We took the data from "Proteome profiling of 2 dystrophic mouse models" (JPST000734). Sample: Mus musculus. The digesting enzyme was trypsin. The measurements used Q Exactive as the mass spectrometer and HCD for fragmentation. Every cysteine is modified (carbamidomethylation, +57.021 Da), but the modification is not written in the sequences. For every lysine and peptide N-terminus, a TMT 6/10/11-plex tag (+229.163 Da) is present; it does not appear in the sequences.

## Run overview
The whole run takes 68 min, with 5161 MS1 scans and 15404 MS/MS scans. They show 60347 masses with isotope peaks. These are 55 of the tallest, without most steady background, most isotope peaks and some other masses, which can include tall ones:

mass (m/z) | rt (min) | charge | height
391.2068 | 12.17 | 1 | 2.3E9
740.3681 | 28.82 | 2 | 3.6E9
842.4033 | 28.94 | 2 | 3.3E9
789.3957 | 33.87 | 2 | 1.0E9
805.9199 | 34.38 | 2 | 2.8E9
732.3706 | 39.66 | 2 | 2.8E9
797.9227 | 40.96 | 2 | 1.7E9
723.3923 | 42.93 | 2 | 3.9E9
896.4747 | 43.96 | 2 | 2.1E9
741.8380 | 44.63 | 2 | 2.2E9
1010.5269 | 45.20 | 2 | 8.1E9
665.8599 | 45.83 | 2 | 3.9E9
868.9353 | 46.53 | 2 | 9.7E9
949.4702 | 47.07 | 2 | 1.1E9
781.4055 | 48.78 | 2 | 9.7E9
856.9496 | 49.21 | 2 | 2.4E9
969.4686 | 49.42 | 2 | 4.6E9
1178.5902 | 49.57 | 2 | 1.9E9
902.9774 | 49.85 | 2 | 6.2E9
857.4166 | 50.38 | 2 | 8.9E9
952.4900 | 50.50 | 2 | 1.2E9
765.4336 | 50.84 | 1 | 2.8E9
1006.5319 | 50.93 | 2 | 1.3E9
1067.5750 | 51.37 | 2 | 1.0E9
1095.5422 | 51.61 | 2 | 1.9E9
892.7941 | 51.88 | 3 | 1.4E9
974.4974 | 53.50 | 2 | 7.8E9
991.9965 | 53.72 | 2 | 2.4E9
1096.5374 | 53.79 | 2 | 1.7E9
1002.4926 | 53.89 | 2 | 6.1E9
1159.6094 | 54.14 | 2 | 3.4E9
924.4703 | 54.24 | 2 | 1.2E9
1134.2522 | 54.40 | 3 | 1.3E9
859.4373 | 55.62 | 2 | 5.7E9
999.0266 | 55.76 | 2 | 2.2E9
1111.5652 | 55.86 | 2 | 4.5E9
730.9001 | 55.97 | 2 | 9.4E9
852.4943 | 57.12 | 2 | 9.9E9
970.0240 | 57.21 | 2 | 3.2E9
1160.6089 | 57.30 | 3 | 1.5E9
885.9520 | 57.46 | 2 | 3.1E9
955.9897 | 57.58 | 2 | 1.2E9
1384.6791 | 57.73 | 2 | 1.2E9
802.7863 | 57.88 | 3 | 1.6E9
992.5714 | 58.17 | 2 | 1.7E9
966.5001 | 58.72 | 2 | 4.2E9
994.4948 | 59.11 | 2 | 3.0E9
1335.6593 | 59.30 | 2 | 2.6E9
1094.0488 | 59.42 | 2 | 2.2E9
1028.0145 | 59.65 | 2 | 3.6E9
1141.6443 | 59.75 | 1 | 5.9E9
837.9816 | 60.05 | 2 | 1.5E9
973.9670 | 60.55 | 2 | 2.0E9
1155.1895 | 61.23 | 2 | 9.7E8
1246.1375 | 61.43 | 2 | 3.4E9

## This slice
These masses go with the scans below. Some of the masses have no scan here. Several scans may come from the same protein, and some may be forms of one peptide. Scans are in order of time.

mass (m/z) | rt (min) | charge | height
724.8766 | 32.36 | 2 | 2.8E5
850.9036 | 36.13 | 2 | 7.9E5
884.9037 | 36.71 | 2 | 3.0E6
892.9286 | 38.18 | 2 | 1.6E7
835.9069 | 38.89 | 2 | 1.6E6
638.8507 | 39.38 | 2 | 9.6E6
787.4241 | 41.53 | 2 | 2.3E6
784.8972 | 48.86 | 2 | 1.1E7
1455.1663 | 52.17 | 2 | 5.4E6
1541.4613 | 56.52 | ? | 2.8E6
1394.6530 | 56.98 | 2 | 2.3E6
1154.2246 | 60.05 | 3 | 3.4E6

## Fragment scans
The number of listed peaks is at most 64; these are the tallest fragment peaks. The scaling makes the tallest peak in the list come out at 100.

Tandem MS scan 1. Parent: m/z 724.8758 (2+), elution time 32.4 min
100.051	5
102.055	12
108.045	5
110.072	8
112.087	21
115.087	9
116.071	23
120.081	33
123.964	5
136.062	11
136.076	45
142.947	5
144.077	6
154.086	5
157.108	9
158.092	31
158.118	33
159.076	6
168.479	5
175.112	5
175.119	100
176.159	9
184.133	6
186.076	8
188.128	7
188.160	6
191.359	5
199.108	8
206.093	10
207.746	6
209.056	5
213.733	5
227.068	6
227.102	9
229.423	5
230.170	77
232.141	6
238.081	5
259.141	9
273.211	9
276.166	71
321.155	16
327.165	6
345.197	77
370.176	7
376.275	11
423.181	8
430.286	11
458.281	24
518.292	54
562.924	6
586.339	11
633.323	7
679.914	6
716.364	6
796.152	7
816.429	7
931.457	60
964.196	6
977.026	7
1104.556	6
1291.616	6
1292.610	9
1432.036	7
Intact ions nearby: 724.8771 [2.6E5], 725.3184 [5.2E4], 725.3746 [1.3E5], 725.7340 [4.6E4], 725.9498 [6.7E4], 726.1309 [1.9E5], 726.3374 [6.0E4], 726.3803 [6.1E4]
Putative peptide: DIQTEDIETR
Posterior probability: 99%
From: Cytoplasmic dynein 2 intermediate chain 1 (Dync2i1, Q8C761)
Fragment annotation: {"y1": 175.119, "b1": 345.197, "whole tag": 230.170, "y2": 276.166, "b6": 931.457, "y4": 518.292, "y1-NH3": 158.092, "b2": 458.281, "Imm-R-NH3": 112.087, "Imm-E": 102.055, "b3": 586.339, "a2": 430.286, "y2-NH3": 259.141, "y1-H2O": 157.108, "y5": 633.323, "b5": 816.429, "p-NH3²⁺": 716.364, "y9": 1104.556}

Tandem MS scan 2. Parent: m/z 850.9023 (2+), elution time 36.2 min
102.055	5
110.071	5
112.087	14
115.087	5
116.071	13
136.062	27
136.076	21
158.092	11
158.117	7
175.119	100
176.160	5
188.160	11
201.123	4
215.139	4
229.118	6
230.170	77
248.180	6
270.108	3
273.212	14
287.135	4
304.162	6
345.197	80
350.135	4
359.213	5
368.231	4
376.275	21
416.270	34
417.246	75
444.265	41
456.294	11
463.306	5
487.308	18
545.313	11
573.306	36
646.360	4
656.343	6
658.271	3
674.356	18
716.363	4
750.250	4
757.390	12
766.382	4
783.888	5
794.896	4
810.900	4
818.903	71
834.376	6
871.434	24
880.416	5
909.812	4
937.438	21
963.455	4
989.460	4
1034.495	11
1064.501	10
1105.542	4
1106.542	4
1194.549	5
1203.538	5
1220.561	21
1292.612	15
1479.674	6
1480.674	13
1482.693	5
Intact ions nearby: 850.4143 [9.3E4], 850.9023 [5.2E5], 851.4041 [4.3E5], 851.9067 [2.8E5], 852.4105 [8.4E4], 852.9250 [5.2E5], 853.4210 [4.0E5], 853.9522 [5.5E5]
Putative peptide: N[Deamidated]VETM[Oxidation]NYADIER
Posterior probability: 99%
From: Dihydrolipoyllysine-residue succinyltransferase component of 2-oxoglutarate dehydrogenase complex, mitochondrial (Dlst, Q9D2G2)
Fragment annotation: {"y1": 175.119, "b1": 345.197, "whole tag": 230.170, "y3": 417.246, "p-CH4SO²⁺": 818.903, "b2": 444.265, "b3": 573.306, "a2": 416.270, "b6-CH4SO": 871.434, "Imm-Y": 136.076, "b9-CH4SO": 1220.561, "b4": 674.356, "y11-CH4SO": 1292.612, "Imm-R-NH3": 112.087, "b5-CH4SO": 757.390, "y1-NH3": 158.092, "b7-CH4SO": 1034.495, "a3": 545.313, "y9-CH4SO": 1064.501, "y2": 304.162, "b4-H2O": 656.343, "int VE": 229.118, "Imm-E": 102.055, "y7": 880.416, "int YAD": 350.135, "y2-NH3": 287.135, "a4": 646.360, "b8-CH4SO 13C": 1106.542, "int VE-CO": 201.123, "y8-CH4SO": 963.455, "b8-CH4SO": 1105.542}

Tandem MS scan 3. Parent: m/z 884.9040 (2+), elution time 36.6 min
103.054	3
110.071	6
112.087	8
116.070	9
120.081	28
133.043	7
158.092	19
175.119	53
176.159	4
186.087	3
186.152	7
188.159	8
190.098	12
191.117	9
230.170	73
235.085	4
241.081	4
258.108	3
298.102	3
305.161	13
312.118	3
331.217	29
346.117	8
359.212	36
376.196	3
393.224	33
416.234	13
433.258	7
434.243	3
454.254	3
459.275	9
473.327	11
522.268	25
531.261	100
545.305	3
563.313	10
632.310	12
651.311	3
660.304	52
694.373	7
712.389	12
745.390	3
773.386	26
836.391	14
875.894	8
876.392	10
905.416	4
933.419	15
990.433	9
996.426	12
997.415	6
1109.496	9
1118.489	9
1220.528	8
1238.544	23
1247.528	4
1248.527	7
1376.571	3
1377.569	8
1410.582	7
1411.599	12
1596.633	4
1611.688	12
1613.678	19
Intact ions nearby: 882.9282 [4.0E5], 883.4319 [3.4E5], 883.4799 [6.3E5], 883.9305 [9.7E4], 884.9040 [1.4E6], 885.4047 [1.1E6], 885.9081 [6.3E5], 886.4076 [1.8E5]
Putative peptide: EGDELCGQEEAFR
Posterior probability: 99%
From: Nitric oxide synthase 1 (Nos1, Q9Z0J4)
Fragment annotation: {"b3": 531.261, "whole tag": 230.170, "y1": 175.119, "b4": 660.304, "b1": 359.212, "y3": 393.224, "a1": 331.217, "Imm-F": 120.081, "b5": 773.386, "y4": 522.268, "y10": 1238.544, "y1-NH3": 158.092, "b6": 933.419, "y7": 836.391, "b2": 416.234, "y2-NH3": 305.161, "y8": 996.426, "a4": 632.310, "p-NH3²⁺": 876.392, "b8": 1118.489, "b7": 990.433, "y9": 1109.496, "Imm-R-NH3": 112.087, "int CGQ": 346.117, "y10-H2O": 1220.528, "p-H2O²⁺": 875.894, "y12": 1410.582, "Imm-C(cam)": 133.043, "b9": 1247.528, "a5": 745.390, "b10": 1376.571, "int QE": 258.108, "y3-NH3": 376.196, "y5": 651.311, "int GQ": 186.087}

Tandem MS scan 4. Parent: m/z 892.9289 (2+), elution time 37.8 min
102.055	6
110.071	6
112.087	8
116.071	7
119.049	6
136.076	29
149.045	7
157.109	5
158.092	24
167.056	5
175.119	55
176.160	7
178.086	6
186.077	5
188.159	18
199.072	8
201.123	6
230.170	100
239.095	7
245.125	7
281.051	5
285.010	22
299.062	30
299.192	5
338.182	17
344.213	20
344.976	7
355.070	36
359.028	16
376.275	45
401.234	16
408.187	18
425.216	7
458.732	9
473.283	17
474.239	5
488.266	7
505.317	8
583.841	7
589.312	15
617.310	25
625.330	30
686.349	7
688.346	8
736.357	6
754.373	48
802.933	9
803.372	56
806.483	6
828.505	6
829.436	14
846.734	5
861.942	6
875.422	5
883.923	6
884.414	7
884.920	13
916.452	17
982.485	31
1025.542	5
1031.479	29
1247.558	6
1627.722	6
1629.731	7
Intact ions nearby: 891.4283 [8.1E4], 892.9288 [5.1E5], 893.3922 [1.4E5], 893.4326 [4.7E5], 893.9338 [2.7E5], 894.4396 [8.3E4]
Putative peptide: NGSEADIDESLYSR
Posterior probability: 99%
From: Ubiquitin-like modifier-activating enzyme 1 (Uba1, Q02053)
Fragment annotation: {"whole tag": 230.170, "b6": 803.372, "y1": 175.119, "y6": 754.373, "y8": 982.485, "y5": 625.330, "Imm-Y": 136.076, "b8": 1031.479, "b4": 617.310, "y1-NH3": 158.092, "b1": 344.213, "y3-NH3": 408.187, "b7": 916.452, "b2": 401.234, "a4": 589.312, "p-NH3²⁺ 13C": 884.920, "b5": 688.346, "Imm-R-NH3": 112.087, "y3": 425.216, "b3": 488.266, "y2-NH3": 245.125, "p-NH3²⁺": 884.414, "Imm-E": 102.055, "b10": 1247.558, "p-H2O²⁺": 883.923, "int SL": 201.123, "y6-H2O": 736.357, "y1-H2O": 157.109}

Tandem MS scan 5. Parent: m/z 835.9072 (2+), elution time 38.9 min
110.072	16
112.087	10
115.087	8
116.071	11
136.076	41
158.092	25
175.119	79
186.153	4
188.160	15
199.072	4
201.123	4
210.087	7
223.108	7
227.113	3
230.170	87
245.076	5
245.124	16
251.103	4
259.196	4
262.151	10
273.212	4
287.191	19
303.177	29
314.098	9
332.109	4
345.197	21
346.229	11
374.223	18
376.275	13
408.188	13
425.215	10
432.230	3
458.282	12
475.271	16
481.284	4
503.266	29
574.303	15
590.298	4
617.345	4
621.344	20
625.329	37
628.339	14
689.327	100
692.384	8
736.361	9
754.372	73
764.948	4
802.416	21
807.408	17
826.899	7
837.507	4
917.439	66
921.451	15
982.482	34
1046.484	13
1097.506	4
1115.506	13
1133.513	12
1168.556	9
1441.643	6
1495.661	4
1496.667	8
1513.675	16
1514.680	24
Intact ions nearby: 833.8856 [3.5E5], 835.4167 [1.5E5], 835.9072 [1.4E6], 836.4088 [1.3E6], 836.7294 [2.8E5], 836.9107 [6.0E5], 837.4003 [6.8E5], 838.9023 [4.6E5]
Compared with scan 4, this peptide measures about 114.04 Da lighter. Shared peaks include scan 4's y1, y3, y5, y6 and y8. Moved by the same mass: scan 4's b2 to 287.191 (b1 here), b3 to 374.223 (b2 here), b4 to 503.266 (b3 here), b5 to 574.303 (b4 here), b6 to 689.327 (b5 here).
Putative peptide: GSEADIDESLYSR
Posterior probability: 99%
From: Ubiquitin-like modifier-activating enzyme 1 (Uba1, Q02053)
Fragment annotation: {"b5": 689.327, "whole tag": 230.170, "y1": 175.119, "y6": 754.372, "b7": 917.439, "Imm-Y": 136.076, "y5": 625.329, "y8": 982.482, "b3": 503.266, "y1-NH3": 158.092, "b6": 802.416, "b1": 287.191, "b2": 374.223, "y2-NH3": 245.124, "a3": 475.271, "b4": 574.303, "y3-NH3": 408.188, "b8": 1046.484, "b9-H2O": 1115.506, "b9": 1133.513, "a2": 346.229, "y3": 425.215, "Imm-R-NH3": 112.087, "y2": 262.151, "y6-H2O": 736.361, "int DES-H2O": 314.098, "y10": 1168.556, "int YS-CO": 223.108, "p-H2O²⁺": 826.899, "int DE": 245.076, "y9": 1097.506, "int YS": 251.103, "a1": 259.196, "int SL": 201.123, "int DES": 332.109}

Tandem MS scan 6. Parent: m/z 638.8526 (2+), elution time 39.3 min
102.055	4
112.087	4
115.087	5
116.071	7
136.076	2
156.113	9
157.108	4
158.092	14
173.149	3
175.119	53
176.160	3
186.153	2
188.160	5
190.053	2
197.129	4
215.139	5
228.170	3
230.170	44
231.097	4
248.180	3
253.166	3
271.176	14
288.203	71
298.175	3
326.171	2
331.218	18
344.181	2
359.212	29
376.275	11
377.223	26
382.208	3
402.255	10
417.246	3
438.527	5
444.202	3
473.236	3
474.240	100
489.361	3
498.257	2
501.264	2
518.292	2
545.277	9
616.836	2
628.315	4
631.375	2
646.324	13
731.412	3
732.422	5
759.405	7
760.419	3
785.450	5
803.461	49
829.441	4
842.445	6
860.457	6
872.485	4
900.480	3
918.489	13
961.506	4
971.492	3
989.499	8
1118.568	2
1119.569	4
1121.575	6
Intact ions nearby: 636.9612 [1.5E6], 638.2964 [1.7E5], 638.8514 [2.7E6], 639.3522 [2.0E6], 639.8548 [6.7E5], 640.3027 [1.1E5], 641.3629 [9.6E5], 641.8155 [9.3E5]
Putative peptide: EN[Deamidated]ATLTELR
Posterior probability: 99%
From: Tropomodulin-4 (Tmod4, Q9JLH8)
Fragment annotation: {"b2": 474.240, "y2": 288.203, "y1": 175.119, "y7": 803.461, "whole tag": 230.170, "b1": 359.212, "a1": 331.218, "y1-NH3": 158.092, "y2-NH3": 271.176, "y8": 918.489, "b4": 646.324, "b3": 545.277, "b7": 989.499, "b5": 759.405, "b6-H2O": 842.445, "b6": 860.457, "int TL": 215.139, "y6": 732.422, "y7-H2O": 785.450, "Imm-R-NH3": 112.087, "b4-H2O": 628.315, "Imm-E": 102.055, "int TL-H2O": 197.129, "int TE": 231.097, "y1-H2O": 157.108, "a7": 961.506, "a5": 731.412, "y8-H2O": 900.480, "b7-H2O": 971.492, "y3": 417.246, "int LTE": 344.181, "y4-NH3": 501.264, "int LTE-H2O": 326.171, "y5": 631.375, "y4": 518.292}

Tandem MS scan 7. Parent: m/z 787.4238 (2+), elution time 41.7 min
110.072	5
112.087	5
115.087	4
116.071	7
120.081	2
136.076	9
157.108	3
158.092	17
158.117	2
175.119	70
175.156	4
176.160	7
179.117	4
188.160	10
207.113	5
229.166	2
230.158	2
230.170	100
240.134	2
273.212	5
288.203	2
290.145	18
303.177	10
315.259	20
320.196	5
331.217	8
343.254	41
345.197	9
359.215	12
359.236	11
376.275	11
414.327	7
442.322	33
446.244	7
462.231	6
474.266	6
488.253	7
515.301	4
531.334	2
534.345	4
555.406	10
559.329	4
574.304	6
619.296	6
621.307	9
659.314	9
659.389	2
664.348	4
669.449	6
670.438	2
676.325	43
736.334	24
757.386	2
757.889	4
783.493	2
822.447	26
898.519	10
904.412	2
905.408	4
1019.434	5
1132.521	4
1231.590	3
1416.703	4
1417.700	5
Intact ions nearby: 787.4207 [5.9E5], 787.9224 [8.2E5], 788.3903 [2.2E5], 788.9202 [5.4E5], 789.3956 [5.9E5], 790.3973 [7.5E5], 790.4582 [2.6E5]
Putative peptide: LVINGGN[Deamidated]GTVEDR
Posterior probability: 99%
From: CD44 antigen (Cd44, P15379)
Fragment annotation: {"whole tag": 230.170, "y1": 175.119, "y6": 676.325, "b1": 343.254, "b2": 442.322, "a1": 315.259, "y2": 290.145, "y1-NH3": 158.092, "b3": 555.406, "b7": 898.519, "a2": 414.327, "b4": 669.449, "y10": 1019.434, "Imm-R-NH3": 112.087, "y11": 1132.521, "y1-H2O": 157.108, "y12": 1231.590, "b6": 783.493}

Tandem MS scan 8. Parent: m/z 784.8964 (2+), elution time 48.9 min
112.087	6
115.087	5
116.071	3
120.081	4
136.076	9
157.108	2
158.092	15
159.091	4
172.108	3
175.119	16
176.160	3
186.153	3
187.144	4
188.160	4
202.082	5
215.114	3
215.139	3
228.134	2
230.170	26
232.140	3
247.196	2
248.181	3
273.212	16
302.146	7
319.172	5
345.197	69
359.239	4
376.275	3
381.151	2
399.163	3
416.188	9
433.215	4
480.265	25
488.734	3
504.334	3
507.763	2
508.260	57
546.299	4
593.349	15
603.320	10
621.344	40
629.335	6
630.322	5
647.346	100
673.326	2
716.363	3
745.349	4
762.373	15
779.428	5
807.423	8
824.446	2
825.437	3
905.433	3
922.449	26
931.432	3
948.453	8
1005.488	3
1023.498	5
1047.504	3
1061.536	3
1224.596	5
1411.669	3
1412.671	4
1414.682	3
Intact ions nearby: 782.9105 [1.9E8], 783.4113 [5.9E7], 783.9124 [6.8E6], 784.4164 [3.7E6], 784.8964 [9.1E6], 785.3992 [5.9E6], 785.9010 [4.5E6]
Putative peptide: DYIWN[Deamidated]TLNSGR
Posterior probability: 99%
From: Citrate synthase, mitochondrial (Cs, Q9CZU6)
Fragment annotation: {"y6": 647.346, "b1": 345.197, "b2": 508.260, "b3": 621.344, "whole tag": 230.170, "b5": 922.449, "a2": 480.265, "y1": 175.119, "y7": 762.373, "y1-NH3": 158.092, "a3": 593.349, "Imm-Y": 136.076, "y4-NH3": 416.188, "b4": 807.423, "y8": 948.453, "y3-NH3": 302.146, "y6-H2O": 629.335, "Imm-R-NH3": 112.087, "y6-NH3": 630.322, "int NS": 202.082, "a4": 779.428, "b6": 1023.498, "y3": 319.172, "y10": 1224.596, "y5": 546.299, "int TL-CO": 187.144, "y7-NH3": 745.349, "Imm-W": 159.091, "y4": 433.215, "y2-NH3": 215.114, "y2": 232.140, "int TL": 215.139, "y8-NH3": 931.432, "b6-H2O": 1005.488, "y9": 1061.536, "int LN": 228.134, "y1-H2O": 157.108}

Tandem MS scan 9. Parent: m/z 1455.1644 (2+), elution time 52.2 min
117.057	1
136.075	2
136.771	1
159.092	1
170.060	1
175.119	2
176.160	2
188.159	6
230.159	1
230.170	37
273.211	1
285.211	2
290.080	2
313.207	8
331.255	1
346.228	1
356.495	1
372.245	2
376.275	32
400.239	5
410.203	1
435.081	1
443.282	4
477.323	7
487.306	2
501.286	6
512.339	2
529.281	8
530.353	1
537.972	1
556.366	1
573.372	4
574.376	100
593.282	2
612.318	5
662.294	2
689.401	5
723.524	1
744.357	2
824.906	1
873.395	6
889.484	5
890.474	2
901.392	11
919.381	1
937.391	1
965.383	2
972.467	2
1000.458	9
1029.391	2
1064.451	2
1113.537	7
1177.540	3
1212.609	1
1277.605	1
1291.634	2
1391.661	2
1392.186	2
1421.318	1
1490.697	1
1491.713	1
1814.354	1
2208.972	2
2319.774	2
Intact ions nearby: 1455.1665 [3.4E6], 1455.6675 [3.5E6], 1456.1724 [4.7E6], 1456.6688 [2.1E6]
Putative peptide: M[Oxidation]SEM[Oxidation]CEVLVYDSWEAEDPTK
Posterior probability: 90%
From: NADH dehydrogenase [ubiquinone] 1 alpha subcomplex subunit 10, mitochondrial (Ndufa10, Q99LC3)
Fragment annotation: {"y3": 574.376, "whole tag": 230.170, "y1": 376.275, "b3-CH4SO": 529.281, "y2": 477.323, "y6": 889.484, "y4": 689.401, "b2-CH4SO": 400.239, "b8-CH4SO": 1177.540, "y9": 1291.634, "b6-CH4SO": 965.383, "b7-CH4SO": 1064.451, "Imm-Y": 136.075, "b6": 1029.391, "int CE": 290.080, "b3": 593.282, "y3-H2O": 556.366, "Imm-W": 159.092}

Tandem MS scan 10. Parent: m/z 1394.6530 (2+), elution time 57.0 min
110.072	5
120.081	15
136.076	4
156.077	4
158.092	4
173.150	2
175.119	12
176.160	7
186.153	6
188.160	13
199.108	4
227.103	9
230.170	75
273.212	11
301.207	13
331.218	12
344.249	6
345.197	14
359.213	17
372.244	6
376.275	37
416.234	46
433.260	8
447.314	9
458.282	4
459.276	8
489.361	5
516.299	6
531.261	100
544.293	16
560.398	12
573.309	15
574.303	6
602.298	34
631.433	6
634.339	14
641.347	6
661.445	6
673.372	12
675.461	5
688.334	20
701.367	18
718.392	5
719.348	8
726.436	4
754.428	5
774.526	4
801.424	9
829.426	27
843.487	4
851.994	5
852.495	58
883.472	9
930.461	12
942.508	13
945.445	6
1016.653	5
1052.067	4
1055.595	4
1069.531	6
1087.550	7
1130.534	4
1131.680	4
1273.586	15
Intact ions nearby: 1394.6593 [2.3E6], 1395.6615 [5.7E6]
Putative peptide: EGDAVQLLCQGDGSPSPEYSFFR
Posterior probability: 99%
From: Basal cell adhesion molecule (Bcam, Q9R069)
Fragment annotation: {"b3": 531.261, "whole tag": 230.170, "b2": 416.234, "b4": 602.298, "b6": 829.426, "b5": 701.367, "b1": 359.213, "y11": 1273.586, "Imm-F": 120.081, "b7": 942.508, "a1": 331.218, "y1": 175.119, "a5": 673.372, "y5": 719.348, "a4": 574.303, "y7": 945.445, "y1-NH3": 158.092, "Imm-Y": 136.076, "b8": 1055.595}

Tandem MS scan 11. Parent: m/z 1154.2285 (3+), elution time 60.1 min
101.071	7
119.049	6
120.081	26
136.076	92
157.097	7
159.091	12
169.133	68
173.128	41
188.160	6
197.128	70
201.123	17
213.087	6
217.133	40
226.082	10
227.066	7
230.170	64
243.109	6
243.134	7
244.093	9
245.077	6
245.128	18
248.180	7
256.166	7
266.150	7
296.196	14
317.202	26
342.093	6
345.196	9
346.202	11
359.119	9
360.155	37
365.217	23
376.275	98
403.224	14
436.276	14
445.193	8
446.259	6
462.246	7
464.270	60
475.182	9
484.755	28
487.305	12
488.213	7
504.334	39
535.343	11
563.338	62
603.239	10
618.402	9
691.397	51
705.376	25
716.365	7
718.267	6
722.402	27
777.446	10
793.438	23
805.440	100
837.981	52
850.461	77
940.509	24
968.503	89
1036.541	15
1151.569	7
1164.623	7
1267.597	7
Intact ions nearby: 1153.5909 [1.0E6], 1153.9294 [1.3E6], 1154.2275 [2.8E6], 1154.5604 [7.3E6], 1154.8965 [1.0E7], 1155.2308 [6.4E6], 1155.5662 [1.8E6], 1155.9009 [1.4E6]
Putative peptide: SFVQNYPVVSIEDPFDQDDWGAW[Dioxidation]QK
Posterior probability: 90%
From: Alpha-enolase (Eno1, P17182)
Fragment annotation: {"b5": 805.440, "y1": 376.275, "Imm-Y": 136.076, "b6": 968.503, "y5": 850.461, "int PV": 197.128, "int PV-CO": 169.133, "whole tag": 230.170, "b3": 563.338, "b2": 464.270, "b4": 691.397, "int SI-CO": 173.128, "int PF-CO": 217.133, "y2": 504.334, "int DPF": 360.155, "y3": 722.402, "b1": 317.202, "Imm-F": 120.081, "y3-NH3": 705.376, "a6": 940.509, "y4": 793.438, "int PF": 245.128, "int SI": 201.123, "y6": 1036.541, "int PVV": 296.196, "a2": 436.276, "Imm-W": 159.091, "y2-NH3": 487.305, "a3": 535.343, "a5": 777.446, "int PFDQD": 603.239, "int DQ": 244.093, "int DQD": 359.119, "int DPFD": 475.182, "int SIED": 445.193, "b8": 1164.623, "int ED-H2O": 227.066, "int IE": 243.134, "y7": 1151.569, "int PFDQ": 488.213, "Imm-Q": 101.071, "int DP": 213.087, "int QN": 243.109, "int PFDQDD": 718.267, "b2-H2O": 446.259, "int ED": 245.077}

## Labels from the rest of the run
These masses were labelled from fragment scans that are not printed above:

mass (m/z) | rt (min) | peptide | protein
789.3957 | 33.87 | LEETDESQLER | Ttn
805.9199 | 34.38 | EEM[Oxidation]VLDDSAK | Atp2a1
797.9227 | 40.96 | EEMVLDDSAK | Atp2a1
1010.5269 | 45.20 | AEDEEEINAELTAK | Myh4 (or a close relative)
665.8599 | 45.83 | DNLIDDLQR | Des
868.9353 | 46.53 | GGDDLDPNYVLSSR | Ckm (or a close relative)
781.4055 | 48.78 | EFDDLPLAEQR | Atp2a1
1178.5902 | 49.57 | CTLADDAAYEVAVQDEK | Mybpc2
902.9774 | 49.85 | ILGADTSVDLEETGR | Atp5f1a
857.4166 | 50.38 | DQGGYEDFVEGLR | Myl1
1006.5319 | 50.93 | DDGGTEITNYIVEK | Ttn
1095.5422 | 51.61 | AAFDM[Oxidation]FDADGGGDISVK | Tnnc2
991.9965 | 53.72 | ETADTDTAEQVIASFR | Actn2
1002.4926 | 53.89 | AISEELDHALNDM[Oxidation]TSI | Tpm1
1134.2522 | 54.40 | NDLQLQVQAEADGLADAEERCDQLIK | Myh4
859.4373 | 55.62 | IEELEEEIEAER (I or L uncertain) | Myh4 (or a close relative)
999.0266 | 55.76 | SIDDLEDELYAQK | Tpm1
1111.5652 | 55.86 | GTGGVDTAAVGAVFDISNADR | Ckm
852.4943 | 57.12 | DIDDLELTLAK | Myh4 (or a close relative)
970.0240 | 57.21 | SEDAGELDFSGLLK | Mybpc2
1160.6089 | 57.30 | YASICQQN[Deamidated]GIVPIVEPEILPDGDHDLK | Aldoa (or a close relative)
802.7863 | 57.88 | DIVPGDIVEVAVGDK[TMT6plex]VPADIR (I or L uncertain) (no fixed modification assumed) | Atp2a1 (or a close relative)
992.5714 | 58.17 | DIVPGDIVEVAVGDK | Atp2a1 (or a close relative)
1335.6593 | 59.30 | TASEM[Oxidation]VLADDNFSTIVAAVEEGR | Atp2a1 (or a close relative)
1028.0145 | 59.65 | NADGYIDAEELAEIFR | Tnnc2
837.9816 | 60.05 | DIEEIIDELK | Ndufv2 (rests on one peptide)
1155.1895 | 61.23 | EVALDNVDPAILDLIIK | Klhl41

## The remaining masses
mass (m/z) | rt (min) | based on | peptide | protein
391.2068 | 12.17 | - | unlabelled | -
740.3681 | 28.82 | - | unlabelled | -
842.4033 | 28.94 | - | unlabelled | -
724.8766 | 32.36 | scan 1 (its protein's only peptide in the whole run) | DIQTEDIETR | Dync2i1 (rests on one peptide)
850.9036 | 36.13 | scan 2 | N[Deamidated]VETM[Oxidation]NYADIER | Dlst
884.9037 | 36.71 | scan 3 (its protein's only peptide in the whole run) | EGDELCGQEEAFR | Nos1 (rests on one peptide)
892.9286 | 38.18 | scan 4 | NGSEADIDESLYSR | Uba1
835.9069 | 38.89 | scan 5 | GSEADIDESLYSR | Uba1
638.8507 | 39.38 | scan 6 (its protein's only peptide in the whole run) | EN[Deamidated]ATLTELR | Tmod4 (rests on one peptide)
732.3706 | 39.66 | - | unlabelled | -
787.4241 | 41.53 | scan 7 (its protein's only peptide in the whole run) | LVINGGN[Deamidated]GTVEDR | Cd44 (rests on one peptide)
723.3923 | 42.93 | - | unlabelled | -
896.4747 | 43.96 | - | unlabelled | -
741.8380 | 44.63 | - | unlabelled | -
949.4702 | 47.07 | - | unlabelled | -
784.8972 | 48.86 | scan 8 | DYIWN[Deamidated]TLNSGR | Cs
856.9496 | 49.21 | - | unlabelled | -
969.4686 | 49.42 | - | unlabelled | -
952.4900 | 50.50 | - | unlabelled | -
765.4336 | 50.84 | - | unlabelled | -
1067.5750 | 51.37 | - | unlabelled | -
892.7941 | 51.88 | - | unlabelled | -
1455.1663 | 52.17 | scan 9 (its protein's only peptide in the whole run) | M[Oxidation]SEM[Oxidation]CEVLVYDSWEAEDPTK | Ndufa10 (rests on one peptide)
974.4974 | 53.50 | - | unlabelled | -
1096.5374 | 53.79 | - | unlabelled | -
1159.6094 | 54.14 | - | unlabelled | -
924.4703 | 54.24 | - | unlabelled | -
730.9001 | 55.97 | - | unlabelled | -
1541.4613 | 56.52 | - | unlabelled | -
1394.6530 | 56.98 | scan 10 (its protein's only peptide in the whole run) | EGDAVQLLCQGDGSPSPEYSFFR | Bcam (rests on one peptide)
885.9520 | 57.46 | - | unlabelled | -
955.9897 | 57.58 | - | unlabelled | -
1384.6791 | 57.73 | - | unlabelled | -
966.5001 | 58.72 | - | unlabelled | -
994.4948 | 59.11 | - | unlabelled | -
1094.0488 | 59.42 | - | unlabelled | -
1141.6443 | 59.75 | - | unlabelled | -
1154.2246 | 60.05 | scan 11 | SFVQNYPVVSIEDPFDQDDWGAW[Dioxidation]QK | Eno1
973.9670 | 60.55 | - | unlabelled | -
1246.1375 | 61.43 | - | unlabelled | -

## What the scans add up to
- Scans 4 and 5: 2 peptides of Ubiquitin-like modifier-activating enzyme 1 (Uba1, Q02053). These scans cover residues 44-57 of its 1058 residues.